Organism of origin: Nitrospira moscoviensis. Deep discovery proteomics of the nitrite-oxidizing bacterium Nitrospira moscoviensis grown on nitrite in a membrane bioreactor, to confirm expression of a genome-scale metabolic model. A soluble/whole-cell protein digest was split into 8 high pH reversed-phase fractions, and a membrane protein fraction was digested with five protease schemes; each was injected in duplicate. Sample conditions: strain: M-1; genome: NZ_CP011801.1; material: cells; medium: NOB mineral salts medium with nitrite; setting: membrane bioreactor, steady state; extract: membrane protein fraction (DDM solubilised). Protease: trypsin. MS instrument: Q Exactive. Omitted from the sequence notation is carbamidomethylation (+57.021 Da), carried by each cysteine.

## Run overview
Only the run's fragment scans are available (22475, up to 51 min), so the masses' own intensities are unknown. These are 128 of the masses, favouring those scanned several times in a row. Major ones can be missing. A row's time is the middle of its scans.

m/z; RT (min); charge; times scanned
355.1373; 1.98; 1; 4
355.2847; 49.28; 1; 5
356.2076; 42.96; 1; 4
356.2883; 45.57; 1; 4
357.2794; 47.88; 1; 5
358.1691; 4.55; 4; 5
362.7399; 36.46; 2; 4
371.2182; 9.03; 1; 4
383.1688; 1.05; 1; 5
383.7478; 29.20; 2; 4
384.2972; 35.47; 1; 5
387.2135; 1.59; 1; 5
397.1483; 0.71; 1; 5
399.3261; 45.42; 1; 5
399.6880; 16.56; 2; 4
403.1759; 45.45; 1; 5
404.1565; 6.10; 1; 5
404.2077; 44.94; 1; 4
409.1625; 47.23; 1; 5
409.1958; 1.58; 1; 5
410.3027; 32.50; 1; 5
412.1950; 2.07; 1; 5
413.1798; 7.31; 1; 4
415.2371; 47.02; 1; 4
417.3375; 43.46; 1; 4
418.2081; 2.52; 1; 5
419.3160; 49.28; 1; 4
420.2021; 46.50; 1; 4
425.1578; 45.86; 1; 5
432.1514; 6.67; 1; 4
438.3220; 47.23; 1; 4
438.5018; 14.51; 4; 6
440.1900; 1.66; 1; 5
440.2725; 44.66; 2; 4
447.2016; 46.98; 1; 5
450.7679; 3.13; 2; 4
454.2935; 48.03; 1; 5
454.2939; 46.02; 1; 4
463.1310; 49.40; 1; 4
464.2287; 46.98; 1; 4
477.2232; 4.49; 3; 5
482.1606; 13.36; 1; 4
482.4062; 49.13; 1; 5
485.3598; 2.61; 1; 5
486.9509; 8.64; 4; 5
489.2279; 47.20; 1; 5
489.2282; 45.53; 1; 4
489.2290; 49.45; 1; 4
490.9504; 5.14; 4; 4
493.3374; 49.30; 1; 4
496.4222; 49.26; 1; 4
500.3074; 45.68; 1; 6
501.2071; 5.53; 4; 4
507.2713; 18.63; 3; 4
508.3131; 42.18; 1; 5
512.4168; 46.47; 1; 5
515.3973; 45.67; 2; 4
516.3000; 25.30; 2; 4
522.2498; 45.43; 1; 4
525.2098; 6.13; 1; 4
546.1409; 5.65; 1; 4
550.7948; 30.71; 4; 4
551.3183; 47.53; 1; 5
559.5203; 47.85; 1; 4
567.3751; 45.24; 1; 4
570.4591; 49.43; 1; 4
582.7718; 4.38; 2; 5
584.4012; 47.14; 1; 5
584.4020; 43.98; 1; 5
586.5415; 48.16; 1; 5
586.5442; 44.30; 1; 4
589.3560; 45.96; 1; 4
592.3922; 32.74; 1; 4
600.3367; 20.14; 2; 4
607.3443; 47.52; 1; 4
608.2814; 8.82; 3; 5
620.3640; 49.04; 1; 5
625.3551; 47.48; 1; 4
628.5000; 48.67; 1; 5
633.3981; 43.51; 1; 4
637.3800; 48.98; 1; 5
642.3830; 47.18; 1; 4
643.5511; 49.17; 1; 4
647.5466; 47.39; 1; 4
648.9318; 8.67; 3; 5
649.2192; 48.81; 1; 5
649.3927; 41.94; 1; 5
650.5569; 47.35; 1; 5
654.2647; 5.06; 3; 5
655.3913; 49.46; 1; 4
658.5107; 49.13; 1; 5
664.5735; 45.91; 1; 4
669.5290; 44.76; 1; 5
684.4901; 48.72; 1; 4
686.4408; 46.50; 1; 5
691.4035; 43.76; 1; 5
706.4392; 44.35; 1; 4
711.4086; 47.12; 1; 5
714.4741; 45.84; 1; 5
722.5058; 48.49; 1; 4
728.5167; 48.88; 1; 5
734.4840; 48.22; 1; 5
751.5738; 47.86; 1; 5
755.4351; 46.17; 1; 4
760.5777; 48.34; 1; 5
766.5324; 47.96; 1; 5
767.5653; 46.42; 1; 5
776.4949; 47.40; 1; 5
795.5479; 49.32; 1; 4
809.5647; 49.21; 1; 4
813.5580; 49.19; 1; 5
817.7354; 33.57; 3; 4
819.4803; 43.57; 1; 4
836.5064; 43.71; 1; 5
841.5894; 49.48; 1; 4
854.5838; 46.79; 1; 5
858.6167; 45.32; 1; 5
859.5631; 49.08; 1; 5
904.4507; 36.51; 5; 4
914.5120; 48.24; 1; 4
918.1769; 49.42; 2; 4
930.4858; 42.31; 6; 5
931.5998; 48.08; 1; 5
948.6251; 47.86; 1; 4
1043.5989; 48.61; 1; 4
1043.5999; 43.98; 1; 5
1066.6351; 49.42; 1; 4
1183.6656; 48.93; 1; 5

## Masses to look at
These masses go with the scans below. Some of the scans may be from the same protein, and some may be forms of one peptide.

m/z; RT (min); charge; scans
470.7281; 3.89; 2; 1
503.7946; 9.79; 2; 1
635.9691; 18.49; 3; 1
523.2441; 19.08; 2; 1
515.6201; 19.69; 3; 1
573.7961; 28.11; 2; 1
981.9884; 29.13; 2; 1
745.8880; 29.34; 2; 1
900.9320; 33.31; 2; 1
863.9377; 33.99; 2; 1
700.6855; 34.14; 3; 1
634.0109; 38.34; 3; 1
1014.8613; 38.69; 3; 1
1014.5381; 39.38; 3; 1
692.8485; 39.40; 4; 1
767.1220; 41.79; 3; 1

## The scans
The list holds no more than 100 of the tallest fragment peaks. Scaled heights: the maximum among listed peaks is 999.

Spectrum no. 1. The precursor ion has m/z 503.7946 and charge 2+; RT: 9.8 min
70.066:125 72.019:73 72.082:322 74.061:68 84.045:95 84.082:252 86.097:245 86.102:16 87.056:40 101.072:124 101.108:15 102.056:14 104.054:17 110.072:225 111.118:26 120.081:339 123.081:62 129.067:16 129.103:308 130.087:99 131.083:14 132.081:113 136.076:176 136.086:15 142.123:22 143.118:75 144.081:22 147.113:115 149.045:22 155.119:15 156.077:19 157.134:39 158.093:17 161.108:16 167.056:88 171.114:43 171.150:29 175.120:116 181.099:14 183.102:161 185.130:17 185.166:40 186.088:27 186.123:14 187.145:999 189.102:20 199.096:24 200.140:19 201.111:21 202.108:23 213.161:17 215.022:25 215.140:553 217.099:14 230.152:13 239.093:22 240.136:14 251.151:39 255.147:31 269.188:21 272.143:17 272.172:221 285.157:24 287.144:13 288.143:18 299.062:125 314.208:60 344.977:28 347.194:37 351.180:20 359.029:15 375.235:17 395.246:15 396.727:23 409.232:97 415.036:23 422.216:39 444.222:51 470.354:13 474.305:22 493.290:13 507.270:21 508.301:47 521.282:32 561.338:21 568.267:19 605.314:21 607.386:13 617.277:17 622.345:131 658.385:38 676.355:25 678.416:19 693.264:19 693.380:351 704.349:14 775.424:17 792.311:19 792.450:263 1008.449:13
Rank 1: TLVANVHPR
Reliability: 99%
Peaks accounted for: 70.066 imm(P); 72.082 imm(V); 74.061 a1; 86.097 imm(L/I); 87.056 imm(N); 110.072 imm(H); 143.118 internal VA-CO; 158.093 y1-NH3; 171.114 internal VA; 175.120 y1; 185.166 internal LV-CO; 186.088 internal AN; 187.145 a2; 213.161 internal LV; 215.140 b2; 255.147 y2-NH3; 272.172 y2; 285.157 internal VAN; 314.208 b3; 347.194 y6 2+; 351.180 internal NVH; 396.727 y7 2+; 409.232 y3; 422.216 internal ANVH; 508.301 y4; 605.314 y5-NH3; 622.345 y5; 676.355 y6-NH3; 693.380 y6; 775.424 y7-NH3; 792.450 y7

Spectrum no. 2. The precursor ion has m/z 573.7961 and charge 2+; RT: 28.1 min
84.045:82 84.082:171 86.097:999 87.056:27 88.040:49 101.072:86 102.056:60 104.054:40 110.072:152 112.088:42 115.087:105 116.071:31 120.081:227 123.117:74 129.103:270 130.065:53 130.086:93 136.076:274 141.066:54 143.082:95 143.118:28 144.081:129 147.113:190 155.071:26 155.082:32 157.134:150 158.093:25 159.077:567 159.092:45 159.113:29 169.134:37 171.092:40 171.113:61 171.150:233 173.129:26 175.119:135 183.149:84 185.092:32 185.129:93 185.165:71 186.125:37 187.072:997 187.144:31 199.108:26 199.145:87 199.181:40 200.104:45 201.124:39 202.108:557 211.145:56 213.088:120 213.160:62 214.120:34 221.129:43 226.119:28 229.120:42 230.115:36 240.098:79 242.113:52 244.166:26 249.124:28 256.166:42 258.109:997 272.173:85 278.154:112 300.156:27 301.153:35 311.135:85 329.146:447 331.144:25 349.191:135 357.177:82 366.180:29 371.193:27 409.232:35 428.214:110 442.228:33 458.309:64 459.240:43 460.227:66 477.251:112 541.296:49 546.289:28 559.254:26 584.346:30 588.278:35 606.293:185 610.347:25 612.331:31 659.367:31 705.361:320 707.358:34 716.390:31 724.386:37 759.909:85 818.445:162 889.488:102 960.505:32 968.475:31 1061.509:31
Rank 1: DAAAIVEQAMK
Reliability: 99%
Peaks accounted for: 84.045 imm(E-H2O); 84.082 imm(K-NH3); 86.097 imm(L/I); 88.040 a1; 101.072 imm(Q); 102.056 imm(E); 104.054 imm(M); 115.087 internal AA-CO; 129.103 y1-H2O; 130.086 y1-NH3; 143.082 internal AA; 147.113 y1; 157.134 internal AI-CO; 159.077 a2; 185.129 internal AI; 185.165 internal IV-CO; 187.072 b2; 200.104 internal QA; 201.124 internal VE-CO; 213.160 internal IV; 214.120 internal AAA; 229.120 internal VE; 230.115 a3; 240.098 b3-H2O; 256.166 internal AAI; 258.109 b3; 278.154 y2; 301.153 a4; 311.135 b4-H2O; 329.146 b4; 331.144 internal QAM; 349.191 y3; 357.177 internal VEQ; 428.214 internal VEQA; 442.228 b5; 459.240 y4-H2O; 460.227 y4-NH3; 477.251 y4; 541.296 b6; 588.278 y5-H2O; 606.293 y5; 705.361 y6; 818.445 y7; 889.488 y8

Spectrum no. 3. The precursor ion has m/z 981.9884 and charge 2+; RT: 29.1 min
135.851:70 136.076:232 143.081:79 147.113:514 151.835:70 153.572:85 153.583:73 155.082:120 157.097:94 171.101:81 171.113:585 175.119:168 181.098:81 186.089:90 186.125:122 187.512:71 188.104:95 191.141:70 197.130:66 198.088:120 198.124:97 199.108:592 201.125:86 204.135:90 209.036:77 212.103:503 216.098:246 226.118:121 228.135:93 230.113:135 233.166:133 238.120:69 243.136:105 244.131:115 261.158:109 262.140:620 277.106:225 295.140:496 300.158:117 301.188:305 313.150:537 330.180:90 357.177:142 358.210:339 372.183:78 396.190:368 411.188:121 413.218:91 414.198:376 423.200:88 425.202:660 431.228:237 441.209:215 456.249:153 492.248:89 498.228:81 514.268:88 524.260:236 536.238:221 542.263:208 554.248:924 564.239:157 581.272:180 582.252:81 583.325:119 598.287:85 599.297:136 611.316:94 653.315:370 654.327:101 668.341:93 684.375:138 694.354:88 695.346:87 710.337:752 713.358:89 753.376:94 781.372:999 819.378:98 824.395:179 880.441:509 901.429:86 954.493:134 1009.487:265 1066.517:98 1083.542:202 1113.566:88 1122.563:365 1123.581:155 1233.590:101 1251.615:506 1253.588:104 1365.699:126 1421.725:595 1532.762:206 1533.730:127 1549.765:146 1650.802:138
Rank 1: TPNTQGLELEVAGVEYDK
Reliability: 99%
Peaks accounted for: 136.076 imm(Y); 147.113 y1; 157.097 internal GV; 171.113 a2; 181.098 b2-H2O; 186.089 internal QG; 188.104 internal NT-CO; 198.088 internal NT-H2O; 199.108 b2; 212.103 internal PN; 216.098 internal NT; 228.135 internal VAG; 230.113 internal TQ; 243.136 internal LE; 244.131 y2-H2O; 262.140 y2; 295.140 b3-H2O; 300.158 internal GLE; 313.150 b3; 357.177 internal EVAG; 396.190 b4-H2O; 414.198 b4; 425.202 y3; 441.209 internal PNTQ; 498.228 internal PNTQG; 536.238 y4-H2O; 542.263 b5; 554.248 y4; 581.272 b6-H2O; 582.252 b6-NH3; 611.316 internal PNTQGL; 653.315 y5; 694.354 b7-H2O; 695.346 b7-NH3; 710.337 y6; 781.372 y7; 880.441 y8; 954.493 b9; 1009.487 y9; 1066.517 b10-NH3; 1083.542 b10; 1122.563 y10; 1233.590 y11-H2O; 1251.615 y11; 1421.725 y13; 1532.762 y14-NH3; 1549.765 y14; 1650.802 y15

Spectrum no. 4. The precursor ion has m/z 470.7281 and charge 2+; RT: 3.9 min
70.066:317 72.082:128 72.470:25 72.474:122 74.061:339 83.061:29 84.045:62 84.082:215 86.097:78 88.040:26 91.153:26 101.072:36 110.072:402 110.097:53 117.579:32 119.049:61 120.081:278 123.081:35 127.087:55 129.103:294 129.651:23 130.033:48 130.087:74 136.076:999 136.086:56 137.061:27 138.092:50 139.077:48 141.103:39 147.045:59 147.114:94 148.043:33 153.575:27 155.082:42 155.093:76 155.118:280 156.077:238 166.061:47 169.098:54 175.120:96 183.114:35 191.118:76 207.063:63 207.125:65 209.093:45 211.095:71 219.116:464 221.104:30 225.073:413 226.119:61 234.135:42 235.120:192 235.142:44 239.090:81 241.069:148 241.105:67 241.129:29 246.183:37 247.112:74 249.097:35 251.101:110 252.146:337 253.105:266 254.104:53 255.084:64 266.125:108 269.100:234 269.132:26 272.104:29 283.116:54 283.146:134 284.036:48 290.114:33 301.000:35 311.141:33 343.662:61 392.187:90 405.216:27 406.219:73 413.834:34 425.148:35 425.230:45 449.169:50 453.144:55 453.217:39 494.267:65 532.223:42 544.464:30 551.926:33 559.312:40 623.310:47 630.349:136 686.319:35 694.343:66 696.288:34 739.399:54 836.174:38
Rank 1: M(+15.99)VAETM(+15.99)VK
Reliability: 90%
Peaks accounted for: 72.082 imm(V); 74.061 imm(T); 84.045 imm(E-H2O); 84.082 imm(K-NH3); 129.103 y1-H2O; 130.087 y1-NH3; 147.114 y1; 183.114 b2-CH4SO; 219.116 a2; 246.183 y2; 247.112 b2; 494.267 y4; 559.312 y5-CH4SO; 623.310 y5; 630.349 y6-CH4SO; 694.343 y6

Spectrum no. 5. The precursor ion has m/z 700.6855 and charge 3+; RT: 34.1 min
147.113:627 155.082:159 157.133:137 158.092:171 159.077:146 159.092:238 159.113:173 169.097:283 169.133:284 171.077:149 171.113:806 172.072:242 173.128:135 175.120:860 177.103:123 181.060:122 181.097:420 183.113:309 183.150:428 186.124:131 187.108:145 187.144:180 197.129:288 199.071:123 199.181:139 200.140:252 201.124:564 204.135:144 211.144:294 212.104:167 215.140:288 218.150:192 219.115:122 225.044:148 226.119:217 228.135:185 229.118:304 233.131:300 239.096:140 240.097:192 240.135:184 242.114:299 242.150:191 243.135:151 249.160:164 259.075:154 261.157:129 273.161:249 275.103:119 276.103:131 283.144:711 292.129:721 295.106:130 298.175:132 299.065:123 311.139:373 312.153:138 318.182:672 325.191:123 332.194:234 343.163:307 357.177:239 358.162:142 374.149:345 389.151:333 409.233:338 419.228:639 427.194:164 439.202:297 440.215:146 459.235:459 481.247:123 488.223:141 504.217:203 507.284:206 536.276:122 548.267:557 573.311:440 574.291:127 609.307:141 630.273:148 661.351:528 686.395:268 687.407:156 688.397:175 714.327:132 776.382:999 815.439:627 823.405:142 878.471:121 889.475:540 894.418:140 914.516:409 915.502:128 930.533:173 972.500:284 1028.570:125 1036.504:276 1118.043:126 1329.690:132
Rank 1: AVFYQVDLQM(+15.99)IDLESNAK
Reliability: 99%
Peaks accounted for: 147.113 y1; 171.113 b2; 200.140 y2-H2O; 201.124 y2-NH3; 218.150 y2; 318.182 b3; 332.194 y3; 343.163 internal QVD; 357.177 internal DLQ; 358.162 internal DLE; 419.228 y4; 439.202 internal FYQ; 481.247 b4; 504.217 internal DLQM(+15.99); 548.267 y5; 609.307 b5; 661.351 y6; 776.382 y7; 823.405 b7; 889.475 y8; 972.500 y9-CH4SO; 1036.504 y9

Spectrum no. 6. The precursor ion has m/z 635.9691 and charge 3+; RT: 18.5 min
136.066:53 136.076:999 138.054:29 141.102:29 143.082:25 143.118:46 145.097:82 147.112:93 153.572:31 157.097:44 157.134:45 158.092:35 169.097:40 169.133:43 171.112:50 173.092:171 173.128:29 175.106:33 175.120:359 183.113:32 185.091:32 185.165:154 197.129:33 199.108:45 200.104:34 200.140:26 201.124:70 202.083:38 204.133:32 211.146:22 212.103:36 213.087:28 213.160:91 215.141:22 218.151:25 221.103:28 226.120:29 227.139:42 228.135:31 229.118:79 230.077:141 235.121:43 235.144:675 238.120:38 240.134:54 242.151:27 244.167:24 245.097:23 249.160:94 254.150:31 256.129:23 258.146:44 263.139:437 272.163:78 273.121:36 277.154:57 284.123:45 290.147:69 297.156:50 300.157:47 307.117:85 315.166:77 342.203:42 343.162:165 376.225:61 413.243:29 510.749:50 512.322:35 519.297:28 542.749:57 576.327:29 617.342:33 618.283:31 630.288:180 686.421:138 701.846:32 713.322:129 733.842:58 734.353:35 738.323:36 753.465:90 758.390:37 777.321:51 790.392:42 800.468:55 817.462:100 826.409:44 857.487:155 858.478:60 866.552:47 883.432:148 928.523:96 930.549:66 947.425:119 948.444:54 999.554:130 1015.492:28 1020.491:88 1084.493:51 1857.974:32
Rank 1: VYLVEAM(+15.99)HGIM(+15.99)PNEDR
Reliability: 99%
Peaks accounted for: 136.076 imm(Y); 158.092 y1-NH3; 175.120 y1; 235.144 a2; 263.139 b2; 273.121 y2-NH3; 290.147 y2; 300.157 internal VEA; 342.203 internal LVE; 376.225 b3; 413.243 internal LVEA; 510.749 y9-CH4SO 2+; 542.749 y9 2+; 630.288 y5; 713.322 y6-CH4SO; 777.321 y6; 826.409 y7-CH4SO; 883.432 y8-CH4SO; 947.425 y8; 1020.491 y9-CH4SO; 1084.493 y9

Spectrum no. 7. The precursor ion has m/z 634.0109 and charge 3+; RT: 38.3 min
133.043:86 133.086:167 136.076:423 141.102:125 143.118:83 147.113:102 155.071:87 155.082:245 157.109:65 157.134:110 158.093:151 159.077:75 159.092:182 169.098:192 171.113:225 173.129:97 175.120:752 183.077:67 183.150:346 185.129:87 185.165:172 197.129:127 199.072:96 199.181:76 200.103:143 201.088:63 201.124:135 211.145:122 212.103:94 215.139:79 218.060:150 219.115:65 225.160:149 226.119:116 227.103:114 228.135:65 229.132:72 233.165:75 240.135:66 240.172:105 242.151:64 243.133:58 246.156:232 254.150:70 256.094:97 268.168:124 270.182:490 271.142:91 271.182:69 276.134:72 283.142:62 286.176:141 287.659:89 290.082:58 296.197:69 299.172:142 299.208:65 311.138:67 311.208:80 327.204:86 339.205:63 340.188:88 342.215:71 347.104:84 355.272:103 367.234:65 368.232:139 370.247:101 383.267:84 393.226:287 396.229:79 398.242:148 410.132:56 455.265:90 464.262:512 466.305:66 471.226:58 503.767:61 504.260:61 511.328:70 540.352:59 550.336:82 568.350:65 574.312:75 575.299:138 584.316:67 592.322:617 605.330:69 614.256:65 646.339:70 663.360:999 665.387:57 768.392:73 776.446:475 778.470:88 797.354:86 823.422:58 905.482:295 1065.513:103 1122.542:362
Rank 1: LGVIGAGPIGCELAQAFAR
Reliability: 99%
Peaks accounted for: 133.043 imm(C(cam)); 143.118 a2; 155.082 internal GP; 157.109 y1-H2O; 157.134 internal LA-CO; 158.093 y1-NH3; 171.113 b2; 175.120 y1; 183.150 internal PI-CO; 185.129 internal LA; 200.103 internal AQ; 211.145 internal PI; 215.139 internal EL-CO; 218.060 internal GC; 219.115 internal AF; 226.119 internal AGP; 229.132 y2-NH3; 242.151 internal IGA; 243.133 internal EL; 246.156 y2; 268.168 internal GPI; 270.182 b3; 271.142 internal AQA; 283.142 internal GAGP; 290.082 internal CE; 299.172 internal IGAG; 327.204 internal GVIG; 339.205 internal AGPI; 347.104 internal GCE; 355.272 a4; 383.267 b4; 393.226 y3; 464.262 y4; 511.328 b6; 540.352 a7; 550.336 b7-H2O; 568.350 b7; 575.299 y5-NH3; 592.322 y5; 646.339 y6-NH3; 663.360 y6; 776.446 y7; 905.482 y8; 1065.513 y9; 1122.542 y10

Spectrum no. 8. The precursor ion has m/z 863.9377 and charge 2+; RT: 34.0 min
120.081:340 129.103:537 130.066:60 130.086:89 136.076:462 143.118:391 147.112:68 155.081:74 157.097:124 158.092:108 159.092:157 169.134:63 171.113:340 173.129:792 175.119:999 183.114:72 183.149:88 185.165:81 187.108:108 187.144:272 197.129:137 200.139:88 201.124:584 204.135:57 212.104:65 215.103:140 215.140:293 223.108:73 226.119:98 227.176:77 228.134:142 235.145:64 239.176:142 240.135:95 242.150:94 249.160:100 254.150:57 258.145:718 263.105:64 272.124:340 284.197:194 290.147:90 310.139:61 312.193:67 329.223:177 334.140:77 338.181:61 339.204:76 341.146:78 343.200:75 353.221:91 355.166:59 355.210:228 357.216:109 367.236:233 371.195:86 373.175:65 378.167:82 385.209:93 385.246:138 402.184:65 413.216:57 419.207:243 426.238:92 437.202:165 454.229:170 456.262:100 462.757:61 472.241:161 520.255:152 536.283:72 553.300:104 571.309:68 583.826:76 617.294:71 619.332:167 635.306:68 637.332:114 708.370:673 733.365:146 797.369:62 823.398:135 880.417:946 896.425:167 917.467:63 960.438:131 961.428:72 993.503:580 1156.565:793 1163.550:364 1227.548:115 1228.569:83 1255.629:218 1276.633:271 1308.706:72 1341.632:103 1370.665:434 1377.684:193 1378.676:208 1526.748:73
Rank 1: SLGVDVYIGDATFVDR
Reliability: 99%
Peaks accounted for: 120.081 imm(F); 129.103 internal GV-CO; 136.076 imm(Y); 143.118 internal LG-CO; 157.097 internal GV; 158.092 y1-NH3; 171.113 internal LG; 173.129 a2; 175.119 y1; 183.114 b2-H2O; 187.108 internal VD-CO; 201.124 b2; 215.103 internal VD; 240.135 b3-H2O; 258.145 b3; 272.124 internal GVD; 290.147 y2; 339.204 b4-H2O; 357.216 b4; 371.195 internal GVDV; 378.167 internal DVY; 385.209 internal LGVD; 454.229 b5-H2O; 472.241 b5; 536.283 y4; 553.300 b6-H2O; 571.309 b6; 637.332 y5; 708.370 y6; 823.398 y7; 880.417 y8; 993.503 y9; 1156.565 y10; 1255.629 y11; 1370.665 y12; 1526.748 y14

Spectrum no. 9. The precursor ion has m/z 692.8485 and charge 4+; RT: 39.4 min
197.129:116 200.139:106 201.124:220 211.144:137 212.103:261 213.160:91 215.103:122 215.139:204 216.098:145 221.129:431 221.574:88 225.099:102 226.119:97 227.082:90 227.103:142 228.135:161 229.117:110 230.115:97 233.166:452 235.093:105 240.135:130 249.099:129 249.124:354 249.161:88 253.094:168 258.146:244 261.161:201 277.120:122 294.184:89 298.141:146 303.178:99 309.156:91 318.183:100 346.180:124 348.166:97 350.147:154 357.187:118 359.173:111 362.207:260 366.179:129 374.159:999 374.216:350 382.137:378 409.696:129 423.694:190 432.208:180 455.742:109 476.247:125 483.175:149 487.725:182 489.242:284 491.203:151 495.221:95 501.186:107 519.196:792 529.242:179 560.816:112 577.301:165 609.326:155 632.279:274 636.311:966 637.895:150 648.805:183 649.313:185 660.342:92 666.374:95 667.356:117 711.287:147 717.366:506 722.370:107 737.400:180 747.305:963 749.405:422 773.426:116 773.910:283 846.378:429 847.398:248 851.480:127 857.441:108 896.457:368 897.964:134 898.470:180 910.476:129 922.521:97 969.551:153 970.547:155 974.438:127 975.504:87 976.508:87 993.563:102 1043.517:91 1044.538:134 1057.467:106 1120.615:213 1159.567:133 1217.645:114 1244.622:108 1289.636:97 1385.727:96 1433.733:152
Rank 1: (+27.99)-SHEHIDVQTFITDLERELTNSQK
Reliability: 80%
Peaks accounted for: 225.099 a2; 230.115 y4-NH3 2+; 253.094 b2; 258.146 y2-NH3; 362.207 y3; 366.179 internal HID; 374.159 b6 2+; 382.137 b3; 423.694 b7 2+; 476.247 y4; 487.725 b8 2+; 491.203 a4; 495.221 internal EHID; 501.186 b4-H2O; 519.196 b4; 529.242 b9-H2O 2+; 577.301 y5; 609.326 y10 2+; 632.279 b5; 717.366 y12 2+; 747.305 b6; 773.910 y13 2+; 846.378 b7; 897.964 y15 2+; 898.470 y15 2+ isotope; 974.438 b8; 975.504 y8; 976.508 y8 isotope; 1057.467 b9-H2O; 1217.645 y10; 1433.733 y12

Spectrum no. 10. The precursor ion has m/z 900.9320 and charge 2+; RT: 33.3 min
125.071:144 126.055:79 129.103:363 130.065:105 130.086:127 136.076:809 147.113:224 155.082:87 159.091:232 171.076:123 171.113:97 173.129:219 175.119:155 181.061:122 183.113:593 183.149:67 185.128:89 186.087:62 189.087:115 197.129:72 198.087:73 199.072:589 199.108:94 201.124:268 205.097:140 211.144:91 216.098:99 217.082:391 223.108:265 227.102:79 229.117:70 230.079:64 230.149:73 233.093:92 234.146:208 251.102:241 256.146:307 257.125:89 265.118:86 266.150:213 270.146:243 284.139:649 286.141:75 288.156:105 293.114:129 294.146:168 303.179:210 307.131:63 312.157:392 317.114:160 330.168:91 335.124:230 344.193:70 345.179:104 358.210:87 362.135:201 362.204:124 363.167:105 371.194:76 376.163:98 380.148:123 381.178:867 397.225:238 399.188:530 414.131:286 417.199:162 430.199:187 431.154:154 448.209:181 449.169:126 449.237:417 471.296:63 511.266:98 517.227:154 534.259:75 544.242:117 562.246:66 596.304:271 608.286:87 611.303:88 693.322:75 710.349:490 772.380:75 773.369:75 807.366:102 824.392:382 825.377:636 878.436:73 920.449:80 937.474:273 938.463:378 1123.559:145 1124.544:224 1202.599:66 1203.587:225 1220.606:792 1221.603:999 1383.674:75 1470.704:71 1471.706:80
Rank 1: ESLSYPWLNNFSQSK with an M+1 precursor
Reliability: 85%
Peaks accounted for: 129.103 y1-H2O; 130.086 y1-NH3; 136.076 imm(Y); 147.113 y1; 159.091 imm(W); 189.087 a2; 199.072 b2-H2O; 217.082 b2; 234.146 y2; 270.146 internal SLS-H2O; 288.156 internal SLS; 312.157 b3-H2O; 330.168 b3; 344.193 y3-H2O; 345.179 y3-NH3; 362.204 y3; 363.167 internal FSQ; 376.163 internal NNF; 397.225 internal PWL; 399.188 b4-H2O; 417.199 b4; 449.237 y4; 511.266 internal PWLN; 562.246 b5-H2O; 596.304 y5; 693.322 y6-NH3; 710.349 y6; 772.380 internal PWLNNF; 807.366 y7-NH3; 824.392 y7; 920.449 y8-NH3; 937.474 y8; 1123.559 y9; 1202.599 y10-H2O; 1203.587 y10-NH3; 1220.606 y10; 1221.603 y10 isotope; 1383.674 y11; 1470.704 y12; 1471.706 y12 isotope

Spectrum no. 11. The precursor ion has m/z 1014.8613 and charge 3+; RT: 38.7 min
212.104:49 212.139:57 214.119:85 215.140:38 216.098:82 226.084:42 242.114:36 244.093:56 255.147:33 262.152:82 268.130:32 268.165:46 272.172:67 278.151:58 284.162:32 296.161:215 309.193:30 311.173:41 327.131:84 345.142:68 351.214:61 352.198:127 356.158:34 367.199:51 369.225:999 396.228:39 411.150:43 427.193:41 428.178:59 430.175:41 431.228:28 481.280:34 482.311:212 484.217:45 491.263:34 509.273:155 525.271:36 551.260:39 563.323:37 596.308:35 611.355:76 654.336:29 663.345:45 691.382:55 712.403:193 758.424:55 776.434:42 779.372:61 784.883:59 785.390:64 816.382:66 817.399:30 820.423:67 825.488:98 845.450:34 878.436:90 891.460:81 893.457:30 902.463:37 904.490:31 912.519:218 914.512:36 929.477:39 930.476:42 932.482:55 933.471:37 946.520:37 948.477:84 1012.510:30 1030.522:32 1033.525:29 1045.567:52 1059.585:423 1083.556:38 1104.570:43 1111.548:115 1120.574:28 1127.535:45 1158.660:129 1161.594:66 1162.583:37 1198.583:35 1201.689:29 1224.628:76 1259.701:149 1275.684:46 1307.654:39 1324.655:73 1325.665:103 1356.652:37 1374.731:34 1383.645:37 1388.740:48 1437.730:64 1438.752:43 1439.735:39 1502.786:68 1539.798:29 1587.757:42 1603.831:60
Rank 1: AAAPPTPGLQEAGYLTNETVFSLTELPPR with an M+2 precursor
Reliability: 99%
Peaks accounted for: 214.119 b3; 215.140 internal LT; 216.098 internal TN; 226.084 internal NE-H2O; 244.093 internal NE; 255.147 y2-NH3; 268.165 internal PGL; 272.172 y2; 278.151 internal PPT-H2O; 296.161 internal PPT; 311.173 b4; 327.131 internal TNE-H2O; 345.142 internal TNE; 351.214 y3-H2O; 352.198 y3-NH3; 367.199 internal APPT; 369.225 y3; 396.228 internal PGLQ; 481.280 a6; 482.311 y4; 491.263 b6-H2O; 509.273 b6; 525.271 internal PGLQE; 563.323 internal PPTPGL; 596.308 internal PGLQEA; 611.355 y5; 663.345 b8; 712.403 y6; 758.424 b9-H2O; 776.434 b9; 825.488 y7; 904.490 b10; 912.519 y8; 1033.525 b11; 1059.585 y9; 1104.570 b12; 1158.660 y10; 1161.594 b13; 1259.701 y11; 1324.655 b14; 1325.665 b14 isotope; 1388.740 y12; 1437.730 b15; 1502.786 y13; 1603.831 y14

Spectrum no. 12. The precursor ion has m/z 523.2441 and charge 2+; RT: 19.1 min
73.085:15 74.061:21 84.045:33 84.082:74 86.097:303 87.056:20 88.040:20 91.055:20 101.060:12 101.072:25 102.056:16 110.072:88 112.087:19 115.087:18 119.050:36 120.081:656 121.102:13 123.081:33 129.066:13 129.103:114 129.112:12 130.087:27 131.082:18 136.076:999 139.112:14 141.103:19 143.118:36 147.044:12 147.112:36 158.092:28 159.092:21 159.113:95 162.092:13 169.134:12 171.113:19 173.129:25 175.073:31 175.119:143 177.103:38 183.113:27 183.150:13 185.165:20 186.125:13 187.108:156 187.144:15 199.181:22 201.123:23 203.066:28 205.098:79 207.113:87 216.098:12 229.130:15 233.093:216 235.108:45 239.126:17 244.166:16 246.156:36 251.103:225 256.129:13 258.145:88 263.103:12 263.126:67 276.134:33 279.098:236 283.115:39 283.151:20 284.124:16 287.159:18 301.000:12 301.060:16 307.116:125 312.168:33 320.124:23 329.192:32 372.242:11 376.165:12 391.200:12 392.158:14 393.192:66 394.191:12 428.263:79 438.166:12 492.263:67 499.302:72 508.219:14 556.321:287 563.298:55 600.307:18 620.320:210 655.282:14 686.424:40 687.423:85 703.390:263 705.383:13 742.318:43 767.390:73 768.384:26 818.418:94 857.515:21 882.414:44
Rank 1: YDFGAVM(+15.99)AR
Reliability: 99%
Peaks accounted for: 88.040 imm(D); 101.072 internal GA-CO; 112.087 imm(R-NH3); 120.081 imm(F); 129.066 internal GA; 129.112 imm(R); 136.076 imm(Y); 143.118 internal AV-CO; 158.092 y1-NH3; 171.113 internal AV; 175.119 y1; 177.103 internal FG-CO; 205.098 internal FG; 229.130 y2-NH3; 235.108 internal DF-CO; 246.156 y2; 251.103 a2; 263.103 internal DF; 276.134 internal FGA; 279.098 b2; 320.124 internal DFG; 329.192 y3-CH4SO; 376.165 y3-NH3; 393.192 y3; 428.263 y4-CH4SO; 492.263 y4; 499.302 y5-CH4SO; 556.321 y6-CH4SO; 563.298 y5; 620.320 y6; 703.390 y7-CH4SO; 767.390 y7; 818.418 y8-CH4SO; 882.414 y8

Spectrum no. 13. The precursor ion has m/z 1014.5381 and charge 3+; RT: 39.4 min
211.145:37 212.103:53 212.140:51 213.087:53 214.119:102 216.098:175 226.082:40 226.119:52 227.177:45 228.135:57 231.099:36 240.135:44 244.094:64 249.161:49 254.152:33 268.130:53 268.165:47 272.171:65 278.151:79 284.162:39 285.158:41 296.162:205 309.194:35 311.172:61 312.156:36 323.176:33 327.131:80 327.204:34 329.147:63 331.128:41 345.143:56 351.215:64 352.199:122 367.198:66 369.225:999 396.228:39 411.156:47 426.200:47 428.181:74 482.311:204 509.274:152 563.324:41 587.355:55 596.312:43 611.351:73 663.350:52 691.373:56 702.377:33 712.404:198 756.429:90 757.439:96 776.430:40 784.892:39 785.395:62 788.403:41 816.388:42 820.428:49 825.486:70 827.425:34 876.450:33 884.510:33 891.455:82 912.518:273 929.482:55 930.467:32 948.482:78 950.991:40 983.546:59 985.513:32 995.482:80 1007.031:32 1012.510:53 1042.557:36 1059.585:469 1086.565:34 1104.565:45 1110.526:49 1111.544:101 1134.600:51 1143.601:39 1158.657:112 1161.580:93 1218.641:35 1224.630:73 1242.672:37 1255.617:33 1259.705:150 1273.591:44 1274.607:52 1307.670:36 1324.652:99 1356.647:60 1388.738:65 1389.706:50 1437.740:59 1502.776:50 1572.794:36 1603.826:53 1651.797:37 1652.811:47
Rank 1: AAAPPTPGLQEAGYLTNETVFSLTELPPR with an M+1 precursor
Reliability: 90%
Peaks accounted for: 211.145 internal LP; 213.087 internal ET-H2O; 214.119 b3; 216.098 internal TN; 226.082 internal NE-H2O; 231.099 internal ET; 240.135 internal AAP; 244.094 internal NE; 268.165 internal PGL; 272.171 y2; 278.151 internal PPT-H2O; 296.162 internal PPT; 311.172 b4; 327.131 internal TNE-H2O; 329.147 internal QEA; 345.143 internal TNE; 351.215 y3-H2O; 352.199 y3-NH3; 367.198 internal APPT; 369.225 y3; 396.228 internal PGLQ; 482.311 y4; 509.274 b6; 563.324 internal PPTPGL; 611.351 y5; 663.350 b8; 712.404 y6; 776.430 b9; 825.486 y7; 912.518 y8; 1042.557 y9-NH3; 1059.585 y9; 1086.565 b12-H2O; 1104.565 b12; 1143.601 b13-H2O; 1158.657 y10; 1161.580 b13; 1242.672 y11-NH3; 1259.705 y11; 1324.652 b14; 1388.738 y12; 1437.740 b15; 1502.776 y13; 1603.826 y14; 1652.811 b17

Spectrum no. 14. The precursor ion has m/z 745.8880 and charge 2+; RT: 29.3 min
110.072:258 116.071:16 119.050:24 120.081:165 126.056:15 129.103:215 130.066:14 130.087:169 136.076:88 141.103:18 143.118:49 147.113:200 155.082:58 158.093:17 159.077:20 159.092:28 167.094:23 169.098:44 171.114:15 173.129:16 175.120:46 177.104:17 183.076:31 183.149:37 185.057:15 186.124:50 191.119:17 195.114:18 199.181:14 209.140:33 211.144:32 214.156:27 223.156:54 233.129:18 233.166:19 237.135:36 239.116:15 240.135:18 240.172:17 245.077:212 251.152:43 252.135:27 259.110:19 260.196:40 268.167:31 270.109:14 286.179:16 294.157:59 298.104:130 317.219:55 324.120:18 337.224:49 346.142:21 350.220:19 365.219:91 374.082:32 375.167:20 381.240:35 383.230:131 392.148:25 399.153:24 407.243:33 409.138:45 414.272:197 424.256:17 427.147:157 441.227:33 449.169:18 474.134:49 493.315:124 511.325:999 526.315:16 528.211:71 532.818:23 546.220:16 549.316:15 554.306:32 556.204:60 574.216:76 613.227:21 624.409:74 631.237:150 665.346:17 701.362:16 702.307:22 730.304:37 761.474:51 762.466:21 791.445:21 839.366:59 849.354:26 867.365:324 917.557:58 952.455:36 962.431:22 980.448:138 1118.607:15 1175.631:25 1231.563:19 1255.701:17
Rank 1: (-17.03)-QADEFGVHIPPGIK
Reliability: 99%
Peaks accounted for: 110.072 imm(H); 120.081 imm(F); 129.103 y1-H2O; 130.087 y1-NH3; 143.118 internal GI-CO; 147.113 y1; 155.082 a2; 171.114 internal GI; 183.076 b2; 183.149 internal IP-CO; 195.114 internal PP; 209.140 internal VH-CO; 211.144 internal IP; 223.156 internal HI-CO; 237.135 internal VH; 245.077 internal DE; 251.152 internal HI; 252.135 internal PPG; 260.196 y2; 268.167 internal PGI; 270.109 a3; 294.157 internal GVH; 298.104 b3; 317.219 y3; 350.220 internal VHI; 365.219 internal IPPG; 381.240 y7 2+; 392.148 internal DEF; 399.153 a4; 407.243 internal GVHI; 409.138 b4-H2O; 414.272 y4; 427.147 b4; 441.227 internal FGVH; 449.169 internal DEFG; 511.325 y5; 532.818 y10 2+; 546.220 a5; 556.204 b5-H2O; 574.216 b5; 613.227 b6-H2O; 624.409 y6; 631.237 b6; 702.307 a7; 730.304 b7; 761.474 y7; 839.366 a8; 849.354 b8-H2O; 867.365 b8; 917.557 y9; 952.455 a9; 962.431 b9-H2O; 980.448 b9

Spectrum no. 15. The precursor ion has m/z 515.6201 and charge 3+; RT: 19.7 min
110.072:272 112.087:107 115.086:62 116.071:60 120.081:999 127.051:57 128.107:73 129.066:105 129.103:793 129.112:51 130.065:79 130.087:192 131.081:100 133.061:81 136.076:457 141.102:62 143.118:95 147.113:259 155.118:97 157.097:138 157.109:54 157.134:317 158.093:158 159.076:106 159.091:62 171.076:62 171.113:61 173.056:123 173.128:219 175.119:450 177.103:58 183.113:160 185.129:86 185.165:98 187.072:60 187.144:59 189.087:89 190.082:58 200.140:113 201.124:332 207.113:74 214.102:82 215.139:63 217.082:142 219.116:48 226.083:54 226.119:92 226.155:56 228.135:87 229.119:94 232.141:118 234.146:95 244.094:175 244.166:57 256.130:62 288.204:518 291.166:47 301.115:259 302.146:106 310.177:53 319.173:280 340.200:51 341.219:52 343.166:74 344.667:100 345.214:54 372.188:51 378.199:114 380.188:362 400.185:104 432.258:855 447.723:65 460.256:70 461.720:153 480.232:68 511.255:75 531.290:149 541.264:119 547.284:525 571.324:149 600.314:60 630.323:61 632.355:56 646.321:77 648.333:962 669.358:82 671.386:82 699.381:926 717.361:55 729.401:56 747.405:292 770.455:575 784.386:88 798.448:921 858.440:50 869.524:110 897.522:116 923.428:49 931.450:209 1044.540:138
Rank 1: VTRVDAGVVTDLSGR
Reliability: 99%
Peaks accounted for: 112.087 imm(R-NH3); 129.112 imm(R); 157.109 y1-H2O; 158.093 y1-NH3; 173.128 a2; 175.119 y1; 183.113 b2-H2O; 201.124 b2; 228.135 internal AGV; 232.141 y2; 244.094 internal DAG; 302.146 y3-NH3; 319.173 y3; 340.200 b3-NH3; 432.258 y4; 547.284 y5; 571.324 b5; 630.323 y6-H2O; 648.333 y6; 671.386 a7; 699.381 b7; 747.405 y7; 770.455 a8; 798.448 b8; 869.524 a9; 897.522 b9

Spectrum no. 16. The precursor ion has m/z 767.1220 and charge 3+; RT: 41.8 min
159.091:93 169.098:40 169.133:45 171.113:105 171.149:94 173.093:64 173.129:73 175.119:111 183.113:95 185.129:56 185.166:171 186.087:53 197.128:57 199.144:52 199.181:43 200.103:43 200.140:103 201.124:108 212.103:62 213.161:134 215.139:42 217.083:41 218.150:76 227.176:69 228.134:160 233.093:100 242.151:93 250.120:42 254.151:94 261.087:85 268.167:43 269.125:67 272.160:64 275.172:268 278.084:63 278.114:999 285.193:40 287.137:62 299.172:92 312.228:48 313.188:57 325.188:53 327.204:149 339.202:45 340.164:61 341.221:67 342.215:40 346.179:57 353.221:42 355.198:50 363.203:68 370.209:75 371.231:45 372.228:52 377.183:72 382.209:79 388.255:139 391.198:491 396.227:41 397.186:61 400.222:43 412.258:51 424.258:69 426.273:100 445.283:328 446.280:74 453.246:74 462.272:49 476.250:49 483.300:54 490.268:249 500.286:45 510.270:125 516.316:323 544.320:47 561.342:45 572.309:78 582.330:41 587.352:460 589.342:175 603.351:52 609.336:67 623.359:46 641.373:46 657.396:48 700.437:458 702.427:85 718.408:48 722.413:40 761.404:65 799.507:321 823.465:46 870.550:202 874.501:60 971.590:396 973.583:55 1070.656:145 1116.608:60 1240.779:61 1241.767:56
Rank 1: YNIVVIGAGTAGLVTAVIAAGLGAK
Reliability: 99%
Peaks accounted for: 171.113 internal IG; 171.149 internal VV-CO; 173.093 internal TA; 185.129 internal IA; 185.166 internal IV-CO; 186.087 internal GAG; 199.144 internal VV; 200.103 internal AAG; 200.140 y2-H2O; 201.124 y2-NH3; 213.161 internal IV; 218.150 y2; 228.134 internal NI; 242.151 internal IGA; 250.120 a2; 254.151 internal VTA-H2O; 261.087 b2-NH3; 272.160 internal VTA; 275.172 y3; 278.114 b2; 287.137 internal GAGT; 299.172 internal IGAG; 312.228 internal IVV; 313.188 internal IAAG; 327.204 internal NIV; 341.221 internal VIGA; 363.203 a3; 371.231 y4-NH3; 388.255 y4; 391.198 b3; 426.273 internal NIVV; 445.283 y5; 462.272 a4; 490.268 b4; 516.316 y6; 561.342 a5; 572.309 b5-NH3; 587.352 y7; 589.342 b5; 700.437 y8; 702.427 b6; 799.507 y9; 870.550 y10; 971.590 y11; 1070.656 y12; 1116.608 b12; 1240.779 y14

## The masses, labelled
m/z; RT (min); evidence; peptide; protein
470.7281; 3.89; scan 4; M(+15.99)VAETM(+15.99)VK; Penicillin-binding protein activator LpoB (A0A0K2GF46)
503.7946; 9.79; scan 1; TLVANVHPR; Putative Mercuric reductase (A0A0K2G917)
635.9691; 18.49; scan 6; VYLVEAM(+15.99)HGIM(+15.99)PNEDR; Putative Mercuric reductase (A0A0K2G917)
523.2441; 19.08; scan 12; YDFGAVM(+15.99)AR; Putative Mercuric reductase (A0A0K2G917)
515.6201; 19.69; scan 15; VTRVDAGVVTDLSGR; Penicillin-binding protein activator LpoB (A0A0K2GF46)
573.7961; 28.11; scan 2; DAAAIVEQAMK; Putative Mercuric reductase (A0A0K2G917)
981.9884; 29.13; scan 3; TPNTQGLELEVAGVEYDK; Putative Mercuric reductase (A0A0K2G917)
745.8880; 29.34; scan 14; (-17.03)-QADEFGVHIPPGIK; Putative Mercuric reductase (A0A0K2G917)
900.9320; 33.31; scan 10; ESLSYPWLNNFSQSK with an M+1 precursor; Penicillin-binding protein activator LpoB (A0A0K2GF46)
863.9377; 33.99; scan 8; SLGVDVYIGDATFVDR; Putative Mercuric reductase (A0A0K2G917)
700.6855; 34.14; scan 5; AVFYQVDLQM(+15.99)IDLESNAK; Penicillin-binding protein activator LpoB (A0A0K2GF46)
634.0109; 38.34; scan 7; LGVIGAGPIGCELAQAFAR; Putative Mercuric reductase (A0A0K2G917)
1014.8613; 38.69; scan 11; AAAPPTPGLQEAGYLTNETVFSLTELPPR with an M+2 precursor; Putative Mercuric reductase (A0A0K2G917)
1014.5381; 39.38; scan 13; AAAPPTPGLQEAGYLTNETVFSLTELPPR with an M+1 precursor; Putative Mercuric reductase (A0A0K2G917)
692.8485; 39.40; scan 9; (+27.99)-SHEHIDVQTFITDLERELTNSQK (uncertain); Penicillin-binding protein activator LpoB (A0A0K2GF46), if the peptide is right
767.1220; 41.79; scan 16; YNIVVIGAGTAGLVTAVIAAGLGAK; Putative Mercuric reductase (A0A0K2G917)

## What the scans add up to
- Scans 1, 2, 3, 6, 7, 8, 11, 12, 13, 14 and 16: 10 peptides of Putative Mercuric reductase (NITMOv2_1011, A0A0K2G917). These scans cover residues 18-26, 37-61, 97-119, 138-153, 180-227, 232-258 and 305-322 of its 517 residues.
- Scans 4, 5, 10 and 15: 4 peptides of Penicillin-binding protein activator LpoB (NITMOv2_3177, A0A0K2GF46). These scans cover residues 28-42, 50-72 and 167-184 of its 203 residues. Scan 9 may belong here too.